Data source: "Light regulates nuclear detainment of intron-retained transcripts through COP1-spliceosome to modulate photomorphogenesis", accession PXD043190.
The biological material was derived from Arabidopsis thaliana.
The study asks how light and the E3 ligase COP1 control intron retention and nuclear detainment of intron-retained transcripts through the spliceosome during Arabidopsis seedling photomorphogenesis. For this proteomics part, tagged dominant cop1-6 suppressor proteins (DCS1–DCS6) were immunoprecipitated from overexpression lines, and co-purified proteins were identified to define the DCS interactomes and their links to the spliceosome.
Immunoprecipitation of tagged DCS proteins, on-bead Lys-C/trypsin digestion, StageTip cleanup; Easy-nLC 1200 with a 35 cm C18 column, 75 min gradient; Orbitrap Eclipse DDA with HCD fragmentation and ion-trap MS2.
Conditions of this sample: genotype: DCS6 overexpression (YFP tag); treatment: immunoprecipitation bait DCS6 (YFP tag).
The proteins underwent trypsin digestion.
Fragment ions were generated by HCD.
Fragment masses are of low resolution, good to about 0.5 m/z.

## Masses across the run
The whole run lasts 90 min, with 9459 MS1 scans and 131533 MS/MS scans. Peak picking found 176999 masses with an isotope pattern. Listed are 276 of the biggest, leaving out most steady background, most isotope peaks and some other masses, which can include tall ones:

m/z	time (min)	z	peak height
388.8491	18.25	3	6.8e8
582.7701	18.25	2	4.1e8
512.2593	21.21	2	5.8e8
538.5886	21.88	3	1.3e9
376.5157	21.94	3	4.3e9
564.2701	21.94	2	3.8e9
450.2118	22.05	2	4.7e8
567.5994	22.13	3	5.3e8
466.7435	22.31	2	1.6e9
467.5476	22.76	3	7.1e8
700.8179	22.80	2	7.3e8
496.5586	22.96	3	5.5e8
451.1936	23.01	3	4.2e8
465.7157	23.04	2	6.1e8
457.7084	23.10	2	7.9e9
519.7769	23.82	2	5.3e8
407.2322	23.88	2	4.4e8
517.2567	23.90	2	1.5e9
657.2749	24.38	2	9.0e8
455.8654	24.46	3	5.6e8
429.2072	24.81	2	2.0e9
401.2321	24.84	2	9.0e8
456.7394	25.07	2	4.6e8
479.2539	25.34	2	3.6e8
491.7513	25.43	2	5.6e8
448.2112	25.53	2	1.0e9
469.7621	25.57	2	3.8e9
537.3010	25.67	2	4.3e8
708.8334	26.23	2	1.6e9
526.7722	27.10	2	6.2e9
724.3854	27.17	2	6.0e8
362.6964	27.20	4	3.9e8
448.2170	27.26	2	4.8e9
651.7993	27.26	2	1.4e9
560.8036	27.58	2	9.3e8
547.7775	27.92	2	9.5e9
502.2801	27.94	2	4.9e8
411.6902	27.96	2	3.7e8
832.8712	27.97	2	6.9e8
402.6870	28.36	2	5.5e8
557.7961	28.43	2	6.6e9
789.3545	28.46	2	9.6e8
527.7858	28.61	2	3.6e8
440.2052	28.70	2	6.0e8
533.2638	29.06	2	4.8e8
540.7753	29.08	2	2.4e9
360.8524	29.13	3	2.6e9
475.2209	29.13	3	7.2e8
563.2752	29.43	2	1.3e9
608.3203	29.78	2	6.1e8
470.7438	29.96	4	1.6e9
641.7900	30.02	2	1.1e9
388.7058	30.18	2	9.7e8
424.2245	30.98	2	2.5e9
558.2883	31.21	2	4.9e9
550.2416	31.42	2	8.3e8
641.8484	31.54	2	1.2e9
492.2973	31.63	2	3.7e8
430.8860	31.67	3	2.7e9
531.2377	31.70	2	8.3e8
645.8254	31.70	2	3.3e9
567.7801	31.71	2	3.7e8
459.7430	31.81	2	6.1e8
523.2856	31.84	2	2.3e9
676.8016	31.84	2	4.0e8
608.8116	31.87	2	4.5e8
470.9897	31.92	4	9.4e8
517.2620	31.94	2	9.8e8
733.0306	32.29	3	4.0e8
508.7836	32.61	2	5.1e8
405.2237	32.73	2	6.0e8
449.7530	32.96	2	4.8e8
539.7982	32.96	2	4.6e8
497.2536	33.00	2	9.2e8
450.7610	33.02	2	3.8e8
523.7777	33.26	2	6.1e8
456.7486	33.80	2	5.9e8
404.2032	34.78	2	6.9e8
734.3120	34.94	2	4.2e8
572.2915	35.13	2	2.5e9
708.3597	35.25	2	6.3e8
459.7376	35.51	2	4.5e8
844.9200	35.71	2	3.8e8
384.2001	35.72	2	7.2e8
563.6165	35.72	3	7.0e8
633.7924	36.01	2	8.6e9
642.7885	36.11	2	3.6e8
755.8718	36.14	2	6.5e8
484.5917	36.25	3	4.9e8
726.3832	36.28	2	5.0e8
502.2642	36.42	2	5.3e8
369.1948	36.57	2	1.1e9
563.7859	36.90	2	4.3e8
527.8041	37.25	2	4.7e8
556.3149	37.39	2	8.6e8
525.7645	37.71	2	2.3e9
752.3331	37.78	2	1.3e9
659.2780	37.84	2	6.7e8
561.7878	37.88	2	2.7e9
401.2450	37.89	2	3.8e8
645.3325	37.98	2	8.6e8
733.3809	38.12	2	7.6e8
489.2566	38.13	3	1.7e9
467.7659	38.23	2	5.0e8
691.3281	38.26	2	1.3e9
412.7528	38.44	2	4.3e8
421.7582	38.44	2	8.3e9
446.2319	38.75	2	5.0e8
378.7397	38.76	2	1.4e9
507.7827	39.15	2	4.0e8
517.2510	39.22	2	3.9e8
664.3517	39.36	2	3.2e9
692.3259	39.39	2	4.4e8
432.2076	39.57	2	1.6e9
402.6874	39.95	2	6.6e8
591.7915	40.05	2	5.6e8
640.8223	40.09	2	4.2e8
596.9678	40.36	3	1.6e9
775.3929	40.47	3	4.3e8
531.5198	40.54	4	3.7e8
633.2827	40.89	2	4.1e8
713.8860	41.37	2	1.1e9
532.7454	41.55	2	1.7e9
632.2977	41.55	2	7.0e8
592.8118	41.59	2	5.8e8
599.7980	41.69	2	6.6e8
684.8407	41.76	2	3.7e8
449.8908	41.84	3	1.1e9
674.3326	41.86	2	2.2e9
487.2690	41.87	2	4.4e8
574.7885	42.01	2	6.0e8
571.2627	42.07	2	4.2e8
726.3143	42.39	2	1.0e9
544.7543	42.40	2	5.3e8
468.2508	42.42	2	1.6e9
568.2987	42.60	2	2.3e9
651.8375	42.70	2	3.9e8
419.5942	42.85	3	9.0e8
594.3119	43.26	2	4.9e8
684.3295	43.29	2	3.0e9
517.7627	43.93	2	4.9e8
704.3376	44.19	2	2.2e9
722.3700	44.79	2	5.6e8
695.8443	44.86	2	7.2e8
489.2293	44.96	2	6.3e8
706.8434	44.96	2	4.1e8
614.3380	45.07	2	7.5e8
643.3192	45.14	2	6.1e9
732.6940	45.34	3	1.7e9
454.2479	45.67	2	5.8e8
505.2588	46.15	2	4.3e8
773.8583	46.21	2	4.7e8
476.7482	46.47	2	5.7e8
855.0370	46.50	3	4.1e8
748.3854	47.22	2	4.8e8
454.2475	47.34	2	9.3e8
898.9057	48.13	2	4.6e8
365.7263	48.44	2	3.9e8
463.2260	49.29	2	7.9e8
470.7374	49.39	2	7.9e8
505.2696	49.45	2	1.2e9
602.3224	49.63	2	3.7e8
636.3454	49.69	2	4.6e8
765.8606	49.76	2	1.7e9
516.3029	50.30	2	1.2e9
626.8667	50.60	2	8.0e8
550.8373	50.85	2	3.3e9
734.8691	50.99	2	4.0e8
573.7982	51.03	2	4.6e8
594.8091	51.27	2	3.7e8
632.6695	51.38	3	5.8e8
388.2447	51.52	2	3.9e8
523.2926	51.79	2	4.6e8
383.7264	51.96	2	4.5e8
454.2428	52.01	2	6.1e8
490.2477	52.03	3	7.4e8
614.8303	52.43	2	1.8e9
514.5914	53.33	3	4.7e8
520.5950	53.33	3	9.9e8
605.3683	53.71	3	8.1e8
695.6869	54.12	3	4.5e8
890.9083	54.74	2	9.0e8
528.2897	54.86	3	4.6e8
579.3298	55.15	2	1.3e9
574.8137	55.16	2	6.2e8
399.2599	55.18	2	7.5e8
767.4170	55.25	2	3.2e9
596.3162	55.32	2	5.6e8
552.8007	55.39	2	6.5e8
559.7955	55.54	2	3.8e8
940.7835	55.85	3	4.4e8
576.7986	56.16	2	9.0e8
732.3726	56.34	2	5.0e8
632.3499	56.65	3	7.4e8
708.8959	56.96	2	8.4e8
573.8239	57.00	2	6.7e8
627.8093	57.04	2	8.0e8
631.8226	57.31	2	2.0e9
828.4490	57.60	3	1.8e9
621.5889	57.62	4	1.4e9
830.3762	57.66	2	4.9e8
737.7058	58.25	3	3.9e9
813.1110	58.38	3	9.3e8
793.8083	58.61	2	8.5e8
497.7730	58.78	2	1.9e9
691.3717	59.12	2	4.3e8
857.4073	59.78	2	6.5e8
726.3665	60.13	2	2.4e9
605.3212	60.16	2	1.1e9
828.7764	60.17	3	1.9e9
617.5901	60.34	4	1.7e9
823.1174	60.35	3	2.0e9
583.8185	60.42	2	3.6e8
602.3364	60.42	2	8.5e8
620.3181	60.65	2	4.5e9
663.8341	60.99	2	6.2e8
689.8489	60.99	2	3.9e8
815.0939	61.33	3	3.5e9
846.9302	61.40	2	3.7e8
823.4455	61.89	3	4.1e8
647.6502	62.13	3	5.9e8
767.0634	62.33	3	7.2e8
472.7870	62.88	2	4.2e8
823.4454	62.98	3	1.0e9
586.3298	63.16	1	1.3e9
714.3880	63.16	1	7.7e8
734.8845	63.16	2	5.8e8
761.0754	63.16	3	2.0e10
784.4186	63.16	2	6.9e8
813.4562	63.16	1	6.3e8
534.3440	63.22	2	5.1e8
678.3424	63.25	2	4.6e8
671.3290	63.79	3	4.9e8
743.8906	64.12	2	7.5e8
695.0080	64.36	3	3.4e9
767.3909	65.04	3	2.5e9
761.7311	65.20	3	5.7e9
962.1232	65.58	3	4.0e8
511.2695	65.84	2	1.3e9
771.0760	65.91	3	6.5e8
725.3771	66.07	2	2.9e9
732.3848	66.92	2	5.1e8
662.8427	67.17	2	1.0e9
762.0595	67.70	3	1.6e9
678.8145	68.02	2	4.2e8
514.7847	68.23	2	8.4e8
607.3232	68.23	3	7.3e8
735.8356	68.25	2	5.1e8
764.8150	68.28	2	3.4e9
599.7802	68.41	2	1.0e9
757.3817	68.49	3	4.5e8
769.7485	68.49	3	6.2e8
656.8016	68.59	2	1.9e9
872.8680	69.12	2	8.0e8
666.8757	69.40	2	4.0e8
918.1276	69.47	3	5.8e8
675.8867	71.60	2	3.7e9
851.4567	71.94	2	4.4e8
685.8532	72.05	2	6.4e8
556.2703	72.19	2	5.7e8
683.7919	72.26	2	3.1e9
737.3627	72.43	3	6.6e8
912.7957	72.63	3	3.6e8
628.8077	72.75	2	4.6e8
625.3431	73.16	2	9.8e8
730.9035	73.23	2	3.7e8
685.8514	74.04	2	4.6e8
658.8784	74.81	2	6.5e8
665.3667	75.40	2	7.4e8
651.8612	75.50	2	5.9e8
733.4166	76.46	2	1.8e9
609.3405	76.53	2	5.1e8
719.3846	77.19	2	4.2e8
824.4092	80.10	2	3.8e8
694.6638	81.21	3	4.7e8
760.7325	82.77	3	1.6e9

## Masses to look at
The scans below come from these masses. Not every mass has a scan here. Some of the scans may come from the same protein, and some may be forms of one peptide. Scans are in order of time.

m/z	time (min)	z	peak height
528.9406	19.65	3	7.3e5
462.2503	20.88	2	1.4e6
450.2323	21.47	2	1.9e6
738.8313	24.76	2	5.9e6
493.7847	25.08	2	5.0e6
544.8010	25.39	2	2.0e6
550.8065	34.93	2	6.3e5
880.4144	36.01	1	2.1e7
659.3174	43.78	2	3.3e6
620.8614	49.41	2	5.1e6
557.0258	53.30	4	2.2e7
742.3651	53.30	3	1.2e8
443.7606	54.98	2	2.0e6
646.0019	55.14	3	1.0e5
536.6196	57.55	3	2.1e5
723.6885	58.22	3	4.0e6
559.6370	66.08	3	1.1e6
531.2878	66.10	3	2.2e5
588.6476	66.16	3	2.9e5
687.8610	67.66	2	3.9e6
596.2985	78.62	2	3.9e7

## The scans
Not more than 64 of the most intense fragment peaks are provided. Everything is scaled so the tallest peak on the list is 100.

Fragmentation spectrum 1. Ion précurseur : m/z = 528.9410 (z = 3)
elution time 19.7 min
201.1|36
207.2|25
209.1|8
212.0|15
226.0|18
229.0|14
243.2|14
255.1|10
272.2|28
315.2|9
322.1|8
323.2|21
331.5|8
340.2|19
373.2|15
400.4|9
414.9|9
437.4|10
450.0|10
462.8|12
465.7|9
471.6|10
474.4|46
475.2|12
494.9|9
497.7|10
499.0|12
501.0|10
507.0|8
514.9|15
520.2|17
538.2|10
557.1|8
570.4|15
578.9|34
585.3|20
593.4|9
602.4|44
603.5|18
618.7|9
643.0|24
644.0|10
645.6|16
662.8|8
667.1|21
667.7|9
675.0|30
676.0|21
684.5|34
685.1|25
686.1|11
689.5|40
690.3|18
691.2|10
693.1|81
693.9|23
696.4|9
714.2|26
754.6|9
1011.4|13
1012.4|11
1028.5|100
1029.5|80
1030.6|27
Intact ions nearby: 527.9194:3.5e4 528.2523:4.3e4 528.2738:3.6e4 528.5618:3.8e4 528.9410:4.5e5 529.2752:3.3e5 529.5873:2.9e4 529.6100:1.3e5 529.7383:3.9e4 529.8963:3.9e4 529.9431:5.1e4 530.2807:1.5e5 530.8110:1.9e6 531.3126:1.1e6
Peaks accounted for:
272.2  y2 +PR
373.2  y3 +T
474.4  y4 +T
602.4  y5 +Q
689.5  y6 +S
1028.5  y9 +PNQ
514.9  y9²⁺
578.9  y10²⁺ +K
693.1  y12²⁺ +NN
201.1  b2 +SL
315.2  b3 +N
255.1  y2-NH3
475.2  y4+i
603.5  y5+i
690.3  y6+i
1029.5  y9+i
Interpretation: SLNNKPNQSQTTPR, probability 0.99

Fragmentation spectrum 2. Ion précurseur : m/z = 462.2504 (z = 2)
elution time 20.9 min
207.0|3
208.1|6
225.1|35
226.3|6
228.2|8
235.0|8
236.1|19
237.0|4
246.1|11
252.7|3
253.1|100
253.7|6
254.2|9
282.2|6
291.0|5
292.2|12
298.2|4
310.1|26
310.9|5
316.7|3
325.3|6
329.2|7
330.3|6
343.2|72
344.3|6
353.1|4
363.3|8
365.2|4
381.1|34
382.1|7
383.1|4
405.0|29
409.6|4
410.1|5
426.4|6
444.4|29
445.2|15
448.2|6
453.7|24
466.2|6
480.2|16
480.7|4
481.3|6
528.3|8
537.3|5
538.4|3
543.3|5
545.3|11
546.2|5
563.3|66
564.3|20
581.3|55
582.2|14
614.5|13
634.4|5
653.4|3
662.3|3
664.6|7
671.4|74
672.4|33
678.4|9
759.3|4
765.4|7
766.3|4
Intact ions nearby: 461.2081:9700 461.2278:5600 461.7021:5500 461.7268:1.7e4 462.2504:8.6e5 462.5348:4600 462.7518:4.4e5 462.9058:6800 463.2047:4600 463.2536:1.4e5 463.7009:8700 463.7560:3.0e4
Peaks accounted for:
246.1  y2 +VK
343.2  y3 +P
444.4  y4 +T
543.3  y5 +V
614.5  y6 +A
671.4  y7 +G
405.0  y8²⁺ +H
253.1  b2 +DH
310.1  b3 +G
381.1  b4 +A
480.2  b5 +V
581.3  b6 +T
678.4  b7 +P
228.2  y2-H2O
653.4  y7-H2O
235.0  b2-H2O
292.2  b3-H2O
563.3  b6-H2O
759.3  b8-H2O
225.1  a2
282.2  a3
382.1  b4+i
564.3  b6-H2O+i
582.2  b6+i
672.4  y7+i
Interpretation: DHGAVTPVK, probability 0.99

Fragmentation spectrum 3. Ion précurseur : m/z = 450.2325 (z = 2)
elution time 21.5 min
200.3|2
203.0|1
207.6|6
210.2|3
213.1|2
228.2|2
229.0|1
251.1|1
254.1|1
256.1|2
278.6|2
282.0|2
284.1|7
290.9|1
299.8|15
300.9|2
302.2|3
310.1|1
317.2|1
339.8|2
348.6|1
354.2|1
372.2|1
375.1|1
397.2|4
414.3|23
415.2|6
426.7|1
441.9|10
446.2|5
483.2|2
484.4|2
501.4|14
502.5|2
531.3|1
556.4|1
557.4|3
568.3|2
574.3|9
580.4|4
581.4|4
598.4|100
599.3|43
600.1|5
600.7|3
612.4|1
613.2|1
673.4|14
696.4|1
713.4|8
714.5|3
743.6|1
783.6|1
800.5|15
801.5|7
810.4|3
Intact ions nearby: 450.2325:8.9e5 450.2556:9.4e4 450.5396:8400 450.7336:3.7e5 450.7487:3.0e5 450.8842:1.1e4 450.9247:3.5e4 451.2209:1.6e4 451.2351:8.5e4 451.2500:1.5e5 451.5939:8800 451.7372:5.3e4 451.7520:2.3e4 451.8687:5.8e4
Peaks accounted for:
414.3  y4
207.6  y4²⁺
501.4  y5 +S
598.4  y6 +P
299.8  y6²⁺
713.4  y7 +D
800.5  y8 +S
302.2  b3 +VSD
228.2  y2-H2O
397.2  y4-NH3
580.4  y6-H2O
581.4  y6-NH3
284.1  b3-H2O
415.2  y4+i
502.5  y5+i
599.3  y6+i
714.5  y7+i
801.5  y8+i
Interpretation: VSDPSPAAR, probability 0.99

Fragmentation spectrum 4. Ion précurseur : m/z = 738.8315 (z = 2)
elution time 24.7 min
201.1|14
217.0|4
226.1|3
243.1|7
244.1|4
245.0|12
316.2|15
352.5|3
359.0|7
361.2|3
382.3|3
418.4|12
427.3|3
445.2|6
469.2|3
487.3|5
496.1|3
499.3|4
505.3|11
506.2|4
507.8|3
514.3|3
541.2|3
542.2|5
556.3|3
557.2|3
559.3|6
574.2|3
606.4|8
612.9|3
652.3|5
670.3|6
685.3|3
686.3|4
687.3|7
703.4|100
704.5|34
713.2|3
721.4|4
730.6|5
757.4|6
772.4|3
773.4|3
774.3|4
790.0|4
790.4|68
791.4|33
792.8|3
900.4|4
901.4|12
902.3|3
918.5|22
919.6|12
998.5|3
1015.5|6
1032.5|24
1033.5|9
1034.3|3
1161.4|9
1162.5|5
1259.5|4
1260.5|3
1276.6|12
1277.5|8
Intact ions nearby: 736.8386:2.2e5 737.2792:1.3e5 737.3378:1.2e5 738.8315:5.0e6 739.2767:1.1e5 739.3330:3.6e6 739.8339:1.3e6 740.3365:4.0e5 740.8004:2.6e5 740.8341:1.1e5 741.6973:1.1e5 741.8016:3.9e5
Peaks accounted for:
361.2  y3 +GER
418.4  y4 +G
505.3  y5 +S
606.4  y6 +T
703.4  y7 +P
790.4  y8 +S
918.5  y9 +Q
1032.5  y10 +N
1161.4  y11 +E
1276.6  y12 +D
201.1  b2 +SL
316.2  b3 +D
445.2  b4 +E
559.3  b5 +N
687.3  b6 +Q
774.3  b7 +S
487.3  y5-H2O
685.3  y7-H2O
772.4  y8-H2O
900.4  y9-H2O
901.4  y9-NH3
1015.5  y10-NH3
1259.5  y12-NH3
427.3  b4-H2O
541.2  b5-H2O
542.2  b5-NH3
670.3  b6-NH3
757.4  b7-NH3
506.2  y5+i
704.5  y7+i
791.4  y8+i
902.3  y9-NH3+i
919.6  y9+i
1033.5  y10+i
1162.5  y11+i
1260.5  y12-NH3+i
1277.5  y12+i
Interpretation: SLDENQSPTSGGER, probability 0.99

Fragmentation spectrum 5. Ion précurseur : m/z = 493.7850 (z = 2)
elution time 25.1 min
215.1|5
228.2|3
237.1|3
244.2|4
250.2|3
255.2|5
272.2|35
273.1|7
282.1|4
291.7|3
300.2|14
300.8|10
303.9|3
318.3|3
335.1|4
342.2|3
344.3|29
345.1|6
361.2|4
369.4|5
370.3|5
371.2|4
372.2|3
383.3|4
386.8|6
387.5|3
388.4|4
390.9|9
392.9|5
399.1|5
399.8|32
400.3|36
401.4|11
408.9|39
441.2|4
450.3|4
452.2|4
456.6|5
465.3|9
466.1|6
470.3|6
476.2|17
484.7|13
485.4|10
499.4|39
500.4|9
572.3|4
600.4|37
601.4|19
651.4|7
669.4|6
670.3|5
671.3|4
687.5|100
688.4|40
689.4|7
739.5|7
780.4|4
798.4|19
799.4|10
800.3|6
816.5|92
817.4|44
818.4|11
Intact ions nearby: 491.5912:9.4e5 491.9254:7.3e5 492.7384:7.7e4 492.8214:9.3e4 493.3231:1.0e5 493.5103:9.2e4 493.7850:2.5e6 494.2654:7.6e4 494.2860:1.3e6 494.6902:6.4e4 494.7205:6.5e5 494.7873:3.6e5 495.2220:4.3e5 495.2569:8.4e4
Peaks accounted for:
400.3  y3 +KPR
499.4  y4 +V
600.4  y5 +T
300.8  y5²⁺
687.5  y6 +S
344.3  y6²⁺
816.5  y7 +E
408.9  y7²⁺
465.3  y8²⁺ +L
300.2  b3 +GLE
255.2  y2-NH3
383.3  y3-NH3
669.4  y6-H2O
798.4  y7-H2O
470.3  b5-H2O
272.2  y2 or a3
484.7  p-H2O²⁺
401.4  y3+i
500.4  y4+i
601.4  y5+i
688.4  y6+i
817.4  y7+i
Interpretation: GLESTVKPR, probability 0.99

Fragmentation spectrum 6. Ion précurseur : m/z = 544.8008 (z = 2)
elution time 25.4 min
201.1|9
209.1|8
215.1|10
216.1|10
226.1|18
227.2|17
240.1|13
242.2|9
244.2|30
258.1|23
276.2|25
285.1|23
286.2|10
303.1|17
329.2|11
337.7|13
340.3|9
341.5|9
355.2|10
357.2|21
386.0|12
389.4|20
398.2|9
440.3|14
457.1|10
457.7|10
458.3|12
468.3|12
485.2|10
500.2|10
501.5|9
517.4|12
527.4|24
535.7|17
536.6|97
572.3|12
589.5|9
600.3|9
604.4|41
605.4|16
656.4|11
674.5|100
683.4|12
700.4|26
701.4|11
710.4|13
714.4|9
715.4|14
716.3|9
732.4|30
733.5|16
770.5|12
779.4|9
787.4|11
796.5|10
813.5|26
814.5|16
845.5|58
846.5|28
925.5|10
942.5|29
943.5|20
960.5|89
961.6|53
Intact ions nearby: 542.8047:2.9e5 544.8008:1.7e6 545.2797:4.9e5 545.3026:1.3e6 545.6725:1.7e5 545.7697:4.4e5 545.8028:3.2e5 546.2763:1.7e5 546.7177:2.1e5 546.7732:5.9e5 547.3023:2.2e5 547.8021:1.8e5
Peaks accounted for:
276.2  y2 +EK
389.4  y3 +L
517.4  y4 +Q
604.4  y5 +S
732.4  y6 +Q
845.5  y7 +I
960.5  y8 +D
244.2  b2 +KD
357.2  b3 +I
485.2  b4 +Q
572.3  b5 +S
700.4  b6 +Q
813.5  b7 +L
942.5  b8 +E
714.4  y6-H2O
715.4  y6-NH3
226.1  b2-H2O
340.3  b3-NH3
468.3  b4-NH3
796.5  b7-NH3
925.5  b8-NH3
216.1  a2
329.2  a3
535.7  p-H2O²⁺
605.4  y5+i
701.4  b6+i
733.5  y6+i
814.5  b7+i
846.5  y7+i
961.6  y8+i
Interpretation: KDIQSQLEK, probability 0.99

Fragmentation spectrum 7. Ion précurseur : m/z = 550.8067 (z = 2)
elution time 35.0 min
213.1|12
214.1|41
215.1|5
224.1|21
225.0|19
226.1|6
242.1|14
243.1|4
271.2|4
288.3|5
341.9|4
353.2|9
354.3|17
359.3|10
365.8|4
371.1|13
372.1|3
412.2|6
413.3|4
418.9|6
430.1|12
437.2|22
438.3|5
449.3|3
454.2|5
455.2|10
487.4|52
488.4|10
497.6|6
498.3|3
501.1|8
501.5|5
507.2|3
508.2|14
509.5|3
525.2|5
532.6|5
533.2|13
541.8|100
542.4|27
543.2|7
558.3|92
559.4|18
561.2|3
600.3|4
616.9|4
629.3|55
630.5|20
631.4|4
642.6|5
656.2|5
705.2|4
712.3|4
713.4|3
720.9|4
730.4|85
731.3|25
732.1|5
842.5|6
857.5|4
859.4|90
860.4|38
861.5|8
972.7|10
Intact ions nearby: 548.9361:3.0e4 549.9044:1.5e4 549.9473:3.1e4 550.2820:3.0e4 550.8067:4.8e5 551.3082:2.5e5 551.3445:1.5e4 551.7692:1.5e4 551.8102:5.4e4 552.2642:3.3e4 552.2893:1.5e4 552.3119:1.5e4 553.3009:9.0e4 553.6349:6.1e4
Peaks accounted for:
288.3  y2 +IR
359.3  y3 +A
430.1  y4 +A
487.4  y5 +G
558.3  y6 +A
629.3  y7 +A
730.4  y8 +T
365.8  y8²⁺
859.4  y9 +E
972.7  y10 +L
242.1  b2 +QL
371.1  b3 +E
271.2  y2-NH3
412.2  y4-H2O
712.3  y8-H2O
224.1  b2-H2O
353.2  b3-H2O
354.3  b3-NH3
454.2  b4-H2O
455.2  b4-NH3
525.2  b5-H2O
214.1  a2
541.8  p-H2O²⁺
372.1  b3+i
488.4  y5+i
559.4  y6+i
630.5  y7+i
731.3  y8+i
860.4  y9+i
Interpretation: QLETAAGAAIR, probability 0.99

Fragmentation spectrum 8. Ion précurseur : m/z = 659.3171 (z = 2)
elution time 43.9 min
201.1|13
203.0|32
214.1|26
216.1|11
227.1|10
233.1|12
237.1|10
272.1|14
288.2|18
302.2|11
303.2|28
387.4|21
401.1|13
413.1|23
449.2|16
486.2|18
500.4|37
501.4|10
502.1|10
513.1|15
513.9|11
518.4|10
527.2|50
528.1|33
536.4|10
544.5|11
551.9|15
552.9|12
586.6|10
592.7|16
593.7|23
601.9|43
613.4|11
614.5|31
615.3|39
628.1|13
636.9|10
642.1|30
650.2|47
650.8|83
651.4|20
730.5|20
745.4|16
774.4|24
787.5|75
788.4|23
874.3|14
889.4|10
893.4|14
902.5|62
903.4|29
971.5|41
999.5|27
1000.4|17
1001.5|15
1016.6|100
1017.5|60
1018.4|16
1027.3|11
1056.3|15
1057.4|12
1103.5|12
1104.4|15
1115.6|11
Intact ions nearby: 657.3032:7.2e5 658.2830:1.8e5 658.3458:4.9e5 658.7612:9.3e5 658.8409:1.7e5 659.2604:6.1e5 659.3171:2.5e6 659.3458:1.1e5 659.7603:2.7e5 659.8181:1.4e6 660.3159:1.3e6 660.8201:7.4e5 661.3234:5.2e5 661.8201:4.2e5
Peaks accounted for:
288.2  y2 +IR
387.4  y3 +V
500.4  y4 +L
615.3  y5 +D
730.5  y6 +D
787.5  y7 +G
902.5  y8 +D
1016.6  y9 +N
1115.6  y10 +V
203.0  b2 +SD
302.2  b3 +V
999.5  y9-NH3
513.1  b5-H2O
650.2  p-H2O²⁺
501.4  y4+i
788.4  y7+i
903.4  y8+i
1000.4  y9-NH3+i
1017.5  y9+i
Interpretation: SDVNDGDDLVIR, probability 0.99

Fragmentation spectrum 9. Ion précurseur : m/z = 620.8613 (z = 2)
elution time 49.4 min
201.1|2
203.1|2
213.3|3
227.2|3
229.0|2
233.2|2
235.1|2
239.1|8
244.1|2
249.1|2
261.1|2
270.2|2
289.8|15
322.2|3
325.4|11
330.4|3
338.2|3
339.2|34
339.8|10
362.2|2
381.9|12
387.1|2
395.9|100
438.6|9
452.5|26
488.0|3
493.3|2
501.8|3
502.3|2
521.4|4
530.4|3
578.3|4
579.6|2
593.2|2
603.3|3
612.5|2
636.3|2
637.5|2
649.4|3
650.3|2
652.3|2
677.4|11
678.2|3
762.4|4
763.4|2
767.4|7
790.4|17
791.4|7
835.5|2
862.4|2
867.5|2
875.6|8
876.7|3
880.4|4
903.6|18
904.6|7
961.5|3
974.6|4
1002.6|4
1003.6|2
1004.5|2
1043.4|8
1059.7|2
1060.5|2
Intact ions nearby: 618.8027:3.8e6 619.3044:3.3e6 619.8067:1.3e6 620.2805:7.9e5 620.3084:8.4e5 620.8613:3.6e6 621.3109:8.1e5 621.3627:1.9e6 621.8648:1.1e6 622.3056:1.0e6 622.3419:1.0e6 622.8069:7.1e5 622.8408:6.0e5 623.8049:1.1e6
Peaks accounted for:
239.1  y2 +GY
338.2  y3 +V
270.2  b2 +RL
578.3  b5 +NHG
289.8  b5²⁺
677.4  b6 +V
339.2  b6²⁺
790.4  b7 +L
395.9  b7²⁺
903.6  b8 +L
452.5  b8²⁺
1002.6  b9 +V
1059.7  b10 +G
493.3  a4
649.4  a6
875.6  a8
678.2  b6+i
791.4  b7+i
904.6  b8+i
1003.6  b9+i
1060.5  b10+i
Interpretation: RLNHGVLLVGY, probability 0.99

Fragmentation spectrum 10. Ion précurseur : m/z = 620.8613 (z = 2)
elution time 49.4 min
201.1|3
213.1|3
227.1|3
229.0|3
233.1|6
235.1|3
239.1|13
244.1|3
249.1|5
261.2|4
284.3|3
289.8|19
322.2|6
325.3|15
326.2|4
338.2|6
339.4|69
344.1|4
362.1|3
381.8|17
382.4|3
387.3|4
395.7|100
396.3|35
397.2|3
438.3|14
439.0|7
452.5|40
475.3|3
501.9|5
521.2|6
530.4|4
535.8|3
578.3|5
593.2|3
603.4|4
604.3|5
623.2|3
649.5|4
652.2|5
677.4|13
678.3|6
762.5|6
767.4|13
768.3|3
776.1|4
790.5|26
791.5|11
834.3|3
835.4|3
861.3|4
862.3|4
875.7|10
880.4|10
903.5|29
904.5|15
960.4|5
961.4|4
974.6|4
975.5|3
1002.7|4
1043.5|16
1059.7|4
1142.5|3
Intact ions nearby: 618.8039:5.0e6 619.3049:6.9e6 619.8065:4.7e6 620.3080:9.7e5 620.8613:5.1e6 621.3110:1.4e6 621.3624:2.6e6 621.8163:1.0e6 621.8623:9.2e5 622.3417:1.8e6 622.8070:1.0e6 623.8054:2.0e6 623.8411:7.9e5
Same precursor as scan 9 and at about the same time. Recurring here: scan 9's b7, b7²⁺, b8, b8²⁺, b9, b10, y2 and y3.
Peaks accounted for:
239.1  y2 +GY
338.2  y3 +V
578.3  b5
289.8  b5²⁺
677.4  b6 +V
339.4  b6²⁺
790.5  b7 +L
395.7  b7²⁺
903.5  b8 +L
452.5  b8²⁺
1002.7  b9 +V
1059.7  b10 +G
762.5  a7
875.7  a8
974.6  a9
678.3  b6+i
791.5  b7+i
904.5  b8+i
Interpretation: RLNHGVLLVGY, probability 0.99

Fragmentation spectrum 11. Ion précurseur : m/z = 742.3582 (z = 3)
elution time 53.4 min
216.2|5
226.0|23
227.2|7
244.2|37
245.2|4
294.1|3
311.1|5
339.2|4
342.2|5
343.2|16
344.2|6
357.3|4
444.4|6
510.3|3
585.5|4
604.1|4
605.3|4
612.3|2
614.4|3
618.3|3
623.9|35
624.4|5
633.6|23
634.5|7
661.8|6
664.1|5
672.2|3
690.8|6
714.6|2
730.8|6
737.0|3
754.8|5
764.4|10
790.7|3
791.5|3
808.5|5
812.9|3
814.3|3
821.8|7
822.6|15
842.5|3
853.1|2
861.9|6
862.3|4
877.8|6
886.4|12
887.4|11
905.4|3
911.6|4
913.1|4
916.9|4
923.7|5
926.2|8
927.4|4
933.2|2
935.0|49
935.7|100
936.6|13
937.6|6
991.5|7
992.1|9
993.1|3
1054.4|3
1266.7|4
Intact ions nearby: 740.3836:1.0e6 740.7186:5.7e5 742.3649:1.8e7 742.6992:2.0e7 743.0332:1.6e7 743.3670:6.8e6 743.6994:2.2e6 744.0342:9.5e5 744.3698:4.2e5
Against scan 2, the neutral mass is about 1301.57 Da heavier. Recurring here: scan 2's y3, y4 and y6.
Peaks accounted for:
343.2  y3 +PVK
444.4  y4 +T
614.4  y6 +AV
808.5  y8 +HG
923.7  y9 +D
633.6  y11²⁺ +WR
690.8  y12²⁺ +D
764.4  y13²⁺ +F
886.4  y15²⁺ +ED
935.0  y16²⁺ +P
623.9  y16³⁺
991.5  y17²⁺ +L
244.2  b2 +EN
357.3  b3 +L
791.5  y8-NH3
926.2  y16-H2O²⁺
226.0  b2-H2O
216.2  a2
Interpretation: ENLPEDFDWRDHGAVTPVK, probability 0.99

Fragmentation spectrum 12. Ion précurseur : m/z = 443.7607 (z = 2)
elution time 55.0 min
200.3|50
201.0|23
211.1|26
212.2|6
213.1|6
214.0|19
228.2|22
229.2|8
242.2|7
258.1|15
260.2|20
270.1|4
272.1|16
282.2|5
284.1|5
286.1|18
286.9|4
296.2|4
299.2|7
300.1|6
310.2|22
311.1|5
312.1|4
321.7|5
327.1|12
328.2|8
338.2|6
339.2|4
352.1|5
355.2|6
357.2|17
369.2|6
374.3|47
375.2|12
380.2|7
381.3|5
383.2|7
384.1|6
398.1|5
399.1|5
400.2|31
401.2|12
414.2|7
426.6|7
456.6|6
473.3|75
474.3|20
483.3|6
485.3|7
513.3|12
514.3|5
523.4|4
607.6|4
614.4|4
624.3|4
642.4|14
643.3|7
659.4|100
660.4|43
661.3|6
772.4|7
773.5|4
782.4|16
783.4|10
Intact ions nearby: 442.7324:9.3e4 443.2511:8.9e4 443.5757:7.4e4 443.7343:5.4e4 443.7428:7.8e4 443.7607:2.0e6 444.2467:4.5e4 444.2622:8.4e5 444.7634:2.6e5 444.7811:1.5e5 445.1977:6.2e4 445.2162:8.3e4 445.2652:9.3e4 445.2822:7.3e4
Peaks accounted for:
260.2  y2 +LK
374.3  y3 +N
473.3  y4 +V
659.4  y5 +W
772.4  y6 +L
228.2  b2 +NL
414.2  b3 +W
513.3  b4 +V
242.2  y2-H2O
357.2  y3-NH3
642.4  y5-NH3
211.1  b2-NH3
200.3  a2
485.3  a4
375.2  y3+i
474.3  y4+i
514.3  b4+i
643.3  y5-NH3+i
660.4  y5+i
773.5  y6+i
Interpretation: NLWVNLK, probability 0.99

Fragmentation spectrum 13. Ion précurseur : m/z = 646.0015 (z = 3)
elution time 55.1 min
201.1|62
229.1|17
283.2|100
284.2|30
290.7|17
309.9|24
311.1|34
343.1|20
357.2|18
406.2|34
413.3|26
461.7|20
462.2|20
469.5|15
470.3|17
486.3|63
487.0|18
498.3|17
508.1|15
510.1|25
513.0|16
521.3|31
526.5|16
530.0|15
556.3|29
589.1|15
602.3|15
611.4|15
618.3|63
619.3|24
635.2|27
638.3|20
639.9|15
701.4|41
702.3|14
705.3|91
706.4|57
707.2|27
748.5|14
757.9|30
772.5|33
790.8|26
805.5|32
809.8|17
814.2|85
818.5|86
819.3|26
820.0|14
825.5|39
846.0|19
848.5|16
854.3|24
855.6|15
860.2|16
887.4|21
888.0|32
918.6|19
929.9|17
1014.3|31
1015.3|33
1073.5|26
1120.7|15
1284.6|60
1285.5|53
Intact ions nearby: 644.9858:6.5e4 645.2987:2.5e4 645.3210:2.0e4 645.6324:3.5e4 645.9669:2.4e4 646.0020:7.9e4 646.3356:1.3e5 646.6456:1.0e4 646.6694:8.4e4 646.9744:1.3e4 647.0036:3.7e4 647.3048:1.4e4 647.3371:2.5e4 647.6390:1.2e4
Peaks accounted for:
406.2  y4
521.3  y5 +D
618.3  y6 +P
309.9  y6²⁺
705.3  y7 +S
818.5  y8 +I
508.1  y10²⁺ +PV
556.3  y11²⁺ +P
790.8  y15²⁺
229.1  b2 +DL
357.2  b3 +Q
825.5  b7
413.3  b7²⁺
461.7  b8²⁺ +P
809.8  b15²⁺
201.1  a2
619.3  y6+i
819.3  y8+i
Interpretation: DLQKPWGPPVISPDSGSR, probability 0.99

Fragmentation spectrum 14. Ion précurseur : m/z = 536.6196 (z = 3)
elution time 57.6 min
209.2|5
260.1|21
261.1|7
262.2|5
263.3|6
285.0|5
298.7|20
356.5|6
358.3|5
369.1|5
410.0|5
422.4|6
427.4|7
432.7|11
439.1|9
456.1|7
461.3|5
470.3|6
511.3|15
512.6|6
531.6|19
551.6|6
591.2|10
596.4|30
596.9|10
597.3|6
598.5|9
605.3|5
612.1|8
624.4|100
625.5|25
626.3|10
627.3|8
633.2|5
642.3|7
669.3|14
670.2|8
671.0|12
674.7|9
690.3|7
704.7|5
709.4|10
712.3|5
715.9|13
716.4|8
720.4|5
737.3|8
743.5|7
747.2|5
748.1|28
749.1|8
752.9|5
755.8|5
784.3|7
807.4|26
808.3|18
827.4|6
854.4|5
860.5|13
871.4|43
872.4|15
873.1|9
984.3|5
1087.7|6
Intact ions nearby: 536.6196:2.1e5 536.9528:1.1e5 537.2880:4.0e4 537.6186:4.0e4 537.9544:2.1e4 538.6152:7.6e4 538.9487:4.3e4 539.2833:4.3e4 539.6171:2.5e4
Peaks accounted for:
260.1  y2 +LK
669.3  y5 +FM(ox)D
784.3  y6 +D
871.4  y7 +S
748.1  y13²⁺
511.3  b5
624.4  b6 +L
737.3  b7 +I
674.7  b12²⁺
854.4  y7-NH3
720.4  b7-NH3
596.4  a6
625.5  b6+i
670.2  y5+i
872.4  y7+i
Interpretation: ISRPGLISDFM(ox)DLK, probability 0.99

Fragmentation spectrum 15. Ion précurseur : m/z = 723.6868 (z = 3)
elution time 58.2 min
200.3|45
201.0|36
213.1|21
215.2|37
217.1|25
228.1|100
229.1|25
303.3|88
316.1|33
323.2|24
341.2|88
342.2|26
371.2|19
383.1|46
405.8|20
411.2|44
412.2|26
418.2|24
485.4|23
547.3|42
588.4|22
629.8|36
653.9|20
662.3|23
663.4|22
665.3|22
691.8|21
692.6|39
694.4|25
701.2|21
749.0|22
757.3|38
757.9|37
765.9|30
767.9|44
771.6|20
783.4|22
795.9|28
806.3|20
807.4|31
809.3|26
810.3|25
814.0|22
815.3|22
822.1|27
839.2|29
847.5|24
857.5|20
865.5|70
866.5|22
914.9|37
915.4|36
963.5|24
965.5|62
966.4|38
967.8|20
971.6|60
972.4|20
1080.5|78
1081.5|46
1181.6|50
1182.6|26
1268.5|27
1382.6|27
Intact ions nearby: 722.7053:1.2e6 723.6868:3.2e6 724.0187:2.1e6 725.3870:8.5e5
Peaks accounted for:
303.3  y2 +KR
418.2  y3 +D
547.3  y4 +E
807.4  y6 +FI
965.5  y8 +GT
1080.5  y9 +N(deam)
1181.6  y10 +T
1268.5  y11 +S
1382.6  y12 +N
691.8  y12²⁺
757.3  y13²⁺ +M
815.3  y14²⁺ +D
865.5  y15²⁺ +T
914.9  y16²⁺ +V
971.6  y17²⁺ +L
228.1  b2 +NL
341.2  b3 +L
323.2  b3-H2O
806.3  y14-NH3²⁺ or y14-H2O²⁺
966.4  y8+i
1081.5  y9+i
1182.6  y10+i
Interpretation: NLLVTDMNSTN(deam)GTFIEDKR, probability 0.95

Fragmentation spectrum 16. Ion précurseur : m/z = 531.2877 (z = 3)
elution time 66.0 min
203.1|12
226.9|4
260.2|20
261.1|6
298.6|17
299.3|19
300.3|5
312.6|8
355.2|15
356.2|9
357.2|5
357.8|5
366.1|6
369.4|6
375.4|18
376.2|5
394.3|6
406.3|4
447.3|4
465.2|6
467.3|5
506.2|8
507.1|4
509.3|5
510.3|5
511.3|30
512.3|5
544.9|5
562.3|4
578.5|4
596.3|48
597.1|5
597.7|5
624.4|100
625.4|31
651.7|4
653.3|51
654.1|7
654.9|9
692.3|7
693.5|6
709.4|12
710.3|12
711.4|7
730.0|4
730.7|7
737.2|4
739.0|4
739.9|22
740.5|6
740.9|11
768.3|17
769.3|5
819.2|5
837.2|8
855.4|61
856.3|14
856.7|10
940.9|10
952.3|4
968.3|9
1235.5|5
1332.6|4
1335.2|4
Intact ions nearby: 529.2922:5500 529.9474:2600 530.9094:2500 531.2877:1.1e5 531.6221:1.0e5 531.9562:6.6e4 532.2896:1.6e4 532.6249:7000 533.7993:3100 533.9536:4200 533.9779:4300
Relative to scan 14, the neutral mass is about 16.00 Da lighter. Shared peaks include scan 14's b5, b6 and y2. Moved by the same mass, divided by the ion's charge: scan 14's y5 to 653.3, y6 to 768.3, y7 to 855.4, y13²⁺ to 739.9.
Peaks accounted for:
260.2  y2 +LK
375.4  y3 +D
506.2  y4 +M
653.3  y5 +F
768.3  y6 +D
855.4  y7 +S
968.3  y8 +I
1235.5  y11 +PGL
739.9  y13²⁺ +SR
511.3  b5
624.4  b6 +L
312.6  b6²⁺
369.4  b7²⁺ +I
1332.6  b12
376.2  y3+i
512.3  b5+i
625.4  b6+i
769.3  y6+i
856.3  y7+i
Interpretation: ISRPGLISDFMDLK, probability 0.99

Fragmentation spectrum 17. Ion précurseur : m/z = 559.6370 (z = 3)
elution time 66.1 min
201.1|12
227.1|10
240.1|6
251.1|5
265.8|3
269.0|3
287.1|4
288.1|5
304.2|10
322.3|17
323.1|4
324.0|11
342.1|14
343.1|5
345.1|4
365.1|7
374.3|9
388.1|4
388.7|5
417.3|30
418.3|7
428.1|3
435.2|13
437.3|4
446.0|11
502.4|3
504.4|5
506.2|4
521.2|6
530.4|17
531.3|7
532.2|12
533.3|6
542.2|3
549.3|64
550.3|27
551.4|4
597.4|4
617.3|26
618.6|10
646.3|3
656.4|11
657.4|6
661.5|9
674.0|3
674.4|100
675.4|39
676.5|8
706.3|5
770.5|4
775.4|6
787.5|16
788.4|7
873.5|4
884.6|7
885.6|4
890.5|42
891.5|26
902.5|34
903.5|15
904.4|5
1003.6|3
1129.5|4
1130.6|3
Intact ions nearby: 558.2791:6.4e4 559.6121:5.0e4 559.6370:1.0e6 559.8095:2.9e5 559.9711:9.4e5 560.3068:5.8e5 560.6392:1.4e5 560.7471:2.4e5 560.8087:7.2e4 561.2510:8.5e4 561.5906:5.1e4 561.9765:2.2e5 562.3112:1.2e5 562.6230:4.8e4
Peaks accounted for:
304.2  y2 +ER
530.4  y4 +LI
265.8  y4²⁺
617.3  y5 +S
674.4  y6 +G
787.5  y7 +L
902.5  y8 +D
322.3  b3 +AIH
435.2  b4 +L
549.3  b5 +N
646.3  b6 +P
324.0  b6²⁺
775.4  b7 +E
388.1  b7²⁺
890.5  b8 +D
446.0  b8²⁺
1003.6  b9 +L
502.4  b9²⁺
287.1  y2-NH3
656.4  y6-H2O
770.5  y7-NH3
532.2  b5-NH3
417.3  y3 or b4-H2O
550.3  b5+i
675.4  y6+i
788.4  y7+i
891.5  b8+i
903.5  y8+i
Interpretation: AIHLNPEDLGSLIER, probability 0.99

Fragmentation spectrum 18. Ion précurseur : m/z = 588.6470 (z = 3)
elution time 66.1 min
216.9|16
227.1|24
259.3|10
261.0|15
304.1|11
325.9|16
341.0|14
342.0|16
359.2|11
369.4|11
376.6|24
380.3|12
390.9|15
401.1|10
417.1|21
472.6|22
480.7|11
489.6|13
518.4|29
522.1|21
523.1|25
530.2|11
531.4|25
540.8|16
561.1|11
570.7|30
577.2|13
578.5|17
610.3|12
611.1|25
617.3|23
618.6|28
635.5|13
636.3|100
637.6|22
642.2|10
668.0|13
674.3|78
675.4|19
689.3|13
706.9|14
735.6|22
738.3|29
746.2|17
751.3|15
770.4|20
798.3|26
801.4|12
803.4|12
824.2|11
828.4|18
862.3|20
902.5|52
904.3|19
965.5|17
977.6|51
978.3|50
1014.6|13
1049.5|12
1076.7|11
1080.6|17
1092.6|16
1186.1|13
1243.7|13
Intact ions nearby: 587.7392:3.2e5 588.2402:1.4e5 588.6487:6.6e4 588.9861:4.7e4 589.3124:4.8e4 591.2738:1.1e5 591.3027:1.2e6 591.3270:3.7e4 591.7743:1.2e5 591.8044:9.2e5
Relative to scan 17, the neutral mass is about 87.03 Da heavier. Shared peaks include scan 17's y2, y4, y5, y6 and y8. Shifted by that mass, divided by the ion's charge: scan 17's b4 to 522.1 (b5 here), b5 to 636.3 (b6 here), b7 to 862.3 (b8 here), b8 to 977.6 (b9 here), b8²⁺ to 489.6 (b9²⁺ here).
Peaks accounted for:
304.1  y2 +ER
417.1  y3 +I
530.2  y4 +L
617.3  y5 +S
674.3  y6 +G
902.5  y8 +DL
803.4  y14²⁺
522.1  b5
636.3  b6 +N
862.3  b8 +PE
977.6  b9 +D
489.6  b9²⁺
770.4  y7-NH3
675.4  y6+i
Interpretation: SAIHLNPEDLGSLIER, probability 0.99

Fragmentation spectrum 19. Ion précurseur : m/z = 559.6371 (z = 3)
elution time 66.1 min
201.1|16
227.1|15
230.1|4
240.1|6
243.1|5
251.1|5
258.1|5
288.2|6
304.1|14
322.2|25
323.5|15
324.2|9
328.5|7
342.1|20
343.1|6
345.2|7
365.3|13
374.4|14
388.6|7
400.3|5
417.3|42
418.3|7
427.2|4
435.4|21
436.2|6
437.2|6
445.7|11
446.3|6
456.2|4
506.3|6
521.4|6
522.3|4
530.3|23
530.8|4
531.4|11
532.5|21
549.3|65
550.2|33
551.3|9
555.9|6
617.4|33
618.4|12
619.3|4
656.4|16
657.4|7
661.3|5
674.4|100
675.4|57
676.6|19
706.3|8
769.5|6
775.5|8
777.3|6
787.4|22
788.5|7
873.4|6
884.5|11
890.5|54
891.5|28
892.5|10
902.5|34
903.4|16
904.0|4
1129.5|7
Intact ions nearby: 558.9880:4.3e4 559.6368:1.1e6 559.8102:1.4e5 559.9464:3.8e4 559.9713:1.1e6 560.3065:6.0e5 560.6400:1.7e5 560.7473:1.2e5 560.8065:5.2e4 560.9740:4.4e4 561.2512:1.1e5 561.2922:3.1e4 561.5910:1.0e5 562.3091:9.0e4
Same precursor as scan 17 and at about the same time. Shared peaks include that scan's b8, b8²⁺, y2, y4, y5, y6, y7 and y8.
Peaks accounted for:
304.1  y2 +ER
417.3  y3 +I
530.3  y4 +L
617.4  y5 +S
674.4  y6 +G
787.4  y7 +L
902.5  y8 +D
322.2  b3 +AIH
435.4  b4 +L
549.3  b5 +N
775.5  b7 +PE
890.5  b8 +D
445.7  b8²⁺
530.8  b10²⁺ +LG
400.3  y3-NH3
656.4  y6-H2O
769.5  y7-H2O
884.5  y8-H2O
555.9  y10-H2O²⁺
418.3  y3+i
436.2  b4+i
618.4  y5+i
675.4  y6+i
788.5  y7+i
891.5  b8+i
903.4  y8+i
Interpretation: AIHLNPEDLGSLIER, probability 0.99

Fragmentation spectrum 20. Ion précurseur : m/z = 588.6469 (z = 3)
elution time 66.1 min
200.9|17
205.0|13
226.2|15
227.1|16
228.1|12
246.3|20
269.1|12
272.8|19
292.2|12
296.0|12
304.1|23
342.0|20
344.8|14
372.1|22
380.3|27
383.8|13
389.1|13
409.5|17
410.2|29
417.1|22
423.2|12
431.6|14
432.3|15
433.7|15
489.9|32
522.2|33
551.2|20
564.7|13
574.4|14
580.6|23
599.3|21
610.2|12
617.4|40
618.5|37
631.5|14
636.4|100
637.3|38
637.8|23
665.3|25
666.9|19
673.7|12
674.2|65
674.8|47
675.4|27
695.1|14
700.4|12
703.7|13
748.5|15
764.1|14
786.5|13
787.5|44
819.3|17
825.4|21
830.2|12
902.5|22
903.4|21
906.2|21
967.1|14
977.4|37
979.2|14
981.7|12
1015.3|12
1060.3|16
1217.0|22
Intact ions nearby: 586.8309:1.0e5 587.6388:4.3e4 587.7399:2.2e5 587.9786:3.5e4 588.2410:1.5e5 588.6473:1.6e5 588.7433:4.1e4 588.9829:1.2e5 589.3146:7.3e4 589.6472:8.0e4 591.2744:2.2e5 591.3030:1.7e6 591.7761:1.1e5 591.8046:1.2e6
The same precursor as scan 18 and at about the same time. Recurring here: that scan's b5, b6, b9, y2, y3, y5 and y8.
Peaks accounted for:
304.1  y2 +ER
417.1  y3 +I
617.4  y5 +SL
787.5  y7 +LG
902.5  y8 +D
564.7  y10²⁺ +PE
205.0  b4²⁺
522.2  b5 +L
636.4  b6 +N
431.6  b8²⁺ +PE
977.4  b9 +D
574.4  b11²⁺ +LG
674.8  b13²⁺ +SL
599.3  y5-H2O
786.5  b15-H2O²⁺
637.3  b6+i
Interpretation: SAIHLNPEDLGSLIER, probability 0.99

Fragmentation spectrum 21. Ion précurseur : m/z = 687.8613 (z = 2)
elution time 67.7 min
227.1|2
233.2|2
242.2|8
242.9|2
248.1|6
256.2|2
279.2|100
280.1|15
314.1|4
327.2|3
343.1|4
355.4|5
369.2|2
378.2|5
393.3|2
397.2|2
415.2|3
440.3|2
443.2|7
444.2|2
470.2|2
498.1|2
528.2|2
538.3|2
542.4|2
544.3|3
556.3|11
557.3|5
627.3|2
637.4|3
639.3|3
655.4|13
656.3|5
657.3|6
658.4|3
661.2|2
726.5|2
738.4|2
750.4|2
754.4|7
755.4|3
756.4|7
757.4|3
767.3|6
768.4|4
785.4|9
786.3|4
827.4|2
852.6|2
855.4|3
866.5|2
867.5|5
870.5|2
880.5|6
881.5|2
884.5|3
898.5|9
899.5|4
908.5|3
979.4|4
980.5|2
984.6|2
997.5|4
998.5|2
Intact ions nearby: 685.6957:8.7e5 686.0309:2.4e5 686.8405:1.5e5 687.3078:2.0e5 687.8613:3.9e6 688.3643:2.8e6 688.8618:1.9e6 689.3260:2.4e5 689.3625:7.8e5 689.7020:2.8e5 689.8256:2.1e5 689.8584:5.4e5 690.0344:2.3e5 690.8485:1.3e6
Peaks accounted for:
279.2  y2 +PY
378.2  y3 +V
242.2  b2 +IQ
343.1  b3 +T
440.3  b4 +P
785.4  b7 +TDE
898.5  b8 +I
997.5  b9 +V
639.3  b6-NH3
767.3  b7-H2O
880.5  b8-H2O
979.4  b9-H2O
786.3  b7+i
899.5  b8+i
998.5  b9+i
Interpretation: IQTPTDEIVVPY, probability 0.99

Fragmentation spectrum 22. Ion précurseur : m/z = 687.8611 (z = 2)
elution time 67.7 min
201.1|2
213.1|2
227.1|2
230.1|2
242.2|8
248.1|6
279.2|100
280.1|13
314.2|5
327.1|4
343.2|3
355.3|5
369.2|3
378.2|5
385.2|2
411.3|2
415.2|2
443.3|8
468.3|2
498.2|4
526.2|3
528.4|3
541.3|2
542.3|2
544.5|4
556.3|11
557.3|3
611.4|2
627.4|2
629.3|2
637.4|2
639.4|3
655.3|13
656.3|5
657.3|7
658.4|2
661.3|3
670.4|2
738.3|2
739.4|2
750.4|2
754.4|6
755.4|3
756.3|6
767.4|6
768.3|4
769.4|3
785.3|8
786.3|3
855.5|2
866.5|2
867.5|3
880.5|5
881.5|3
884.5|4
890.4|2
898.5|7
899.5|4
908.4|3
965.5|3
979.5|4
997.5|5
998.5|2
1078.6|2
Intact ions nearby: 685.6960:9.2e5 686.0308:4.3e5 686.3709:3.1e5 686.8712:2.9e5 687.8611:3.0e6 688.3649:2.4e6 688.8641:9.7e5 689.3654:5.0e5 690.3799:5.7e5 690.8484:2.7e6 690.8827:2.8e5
The same precursor as scan 21 and at about the same time. The peaks in common include that scan's b2, b3, b7, b8, b9, y2 and y3.
Peaks accounted for:
279.2  y2 +PY
378.2  y3 +V
242.2  b2 +IQ
343.2  b3 +T
541.3  b5 +PT
785.3  b7 +DE
898.5  b8 +I
997.5  b9 +V
639.4  b6-NH3
767.4  b7-H2O
880.5  b8-H2O
979.5  b9-H2O
1078.6  b10-H2O
786.3  b7+i
899.5  b8+i
998.5  b9+i
Interpretation: IQTPTDEIVVPY, probability 0.99

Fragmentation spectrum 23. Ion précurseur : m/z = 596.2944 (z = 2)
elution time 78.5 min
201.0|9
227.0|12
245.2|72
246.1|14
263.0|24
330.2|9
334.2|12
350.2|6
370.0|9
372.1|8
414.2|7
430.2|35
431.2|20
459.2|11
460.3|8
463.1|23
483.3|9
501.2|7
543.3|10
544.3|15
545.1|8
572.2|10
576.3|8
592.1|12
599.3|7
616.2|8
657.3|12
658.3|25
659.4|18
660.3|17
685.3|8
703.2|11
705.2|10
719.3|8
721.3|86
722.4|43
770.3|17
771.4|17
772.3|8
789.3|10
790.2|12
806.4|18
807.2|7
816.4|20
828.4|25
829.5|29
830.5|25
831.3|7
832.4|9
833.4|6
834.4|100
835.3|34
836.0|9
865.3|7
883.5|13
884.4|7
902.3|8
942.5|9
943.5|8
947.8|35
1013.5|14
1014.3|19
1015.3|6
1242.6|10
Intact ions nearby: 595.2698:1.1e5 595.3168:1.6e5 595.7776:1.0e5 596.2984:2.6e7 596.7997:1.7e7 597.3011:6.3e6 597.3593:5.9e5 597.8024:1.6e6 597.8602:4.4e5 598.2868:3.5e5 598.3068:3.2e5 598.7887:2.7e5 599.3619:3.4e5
Peaks accounted for:
245.2  y2 +IL
263.0  b2 +DM(ox)
334.2  b3 +A
463.1  b4 +E
592.1  b5 +E
721.3  b6 +E
834.4  b7 +L
703.2  b6-H2O
816.4  b7-H2O
722.4  b6+i
835.3  b7+i
Interpretation: DM(ox)AEEELIIL, probability 0.99

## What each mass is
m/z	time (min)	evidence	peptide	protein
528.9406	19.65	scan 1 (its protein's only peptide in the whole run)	SLNNKPNQSQTTPR	FH1 (rests on one peptide)
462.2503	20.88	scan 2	DHGAVTPVK	RD19A
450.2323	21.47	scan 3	VSDPSPAAR	BRO1
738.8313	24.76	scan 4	SLDENQSPTSGGER	hypothetical protein (A0A7G2EBX1)
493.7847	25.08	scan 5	GLESTVKPR	MTERF4
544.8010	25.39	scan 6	KDIQSQLEK	ARP2
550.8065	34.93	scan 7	QLETAAGAAIR	UGP2 (or a close relative)
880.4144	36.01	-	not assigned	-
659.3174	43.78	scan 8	SDVNDGDDLVIR	RD19A
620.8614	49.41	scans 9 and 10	RLNHGVLLVGY	RD19A (or a close relative)
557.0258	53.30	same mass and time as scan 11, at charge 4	ENLPEDFDWRDHGAVTPVK	RD19A
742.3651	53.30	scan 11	ENLPEDFDWRDHGAVTPVK	RD19A
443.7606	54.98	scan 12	NLWVNLK	UGP2 (or a close relative)
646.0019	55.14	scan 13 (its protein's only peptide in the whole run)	DLQKPWGPPVISPDSGSR	APC5 (rests on one peptide)
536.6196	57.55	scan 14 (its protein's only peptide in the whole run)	ISRPGLISDFM(ox)DLK	CRPK1 (rests on one peptide)
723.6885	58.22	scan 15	NLLVTDMNSTN(deam)GTFIEDKR	hypothetical protein (A0A7G2EBX1)
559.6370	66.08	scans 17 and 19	AIHLNPEDLGSLIER	MTERF4
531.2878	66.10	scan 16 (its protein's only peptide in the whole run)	ISRPGLISDFMDLK	CRPK1 (rests on one peptide)
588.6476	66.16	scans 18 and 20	SAIHLNPEDLGSLIER	MTERF4
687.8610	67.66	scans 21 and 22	IQTPTDEIVVPY	UGP2 (or a close relative)
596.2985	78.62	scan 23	DM(ox)AEEELIIL	RPS13

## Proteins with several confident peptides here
- Scans 2, 8, 9, 10 and 11: 4 peptides of Cysteine protease RD19A (RD19A, P43296). These scans cover residues 23-34, 133-151 and 299-309 of its 368 residues. 1 of the peptides could also come from a close relative.
- Scans 4 and 15: 2 peptides of hypothetical protein (AT9943_LOCUS7317, A0A7G2EBX1). These scans cover residues 704-717 and 779-797 of its 840 residues.
- Scans 5, 17, 18, 19 and 20: 3 peptides of Transcription termination factor MTERF4, chloroplastic (MTERF4, Q9ZT96). These scans cover residues 368-383 and 458-466 of its 541 residues.
- Scans 7, 12, 21 and 22: 3 peptides of UTP--glucose-1-phosphate uridylyltransferase 2 (UGP2, Q9M9P3). These scans cover residues 49-60, 296-302 and 331-341 of its 469 residues. Each could also come from a close relative.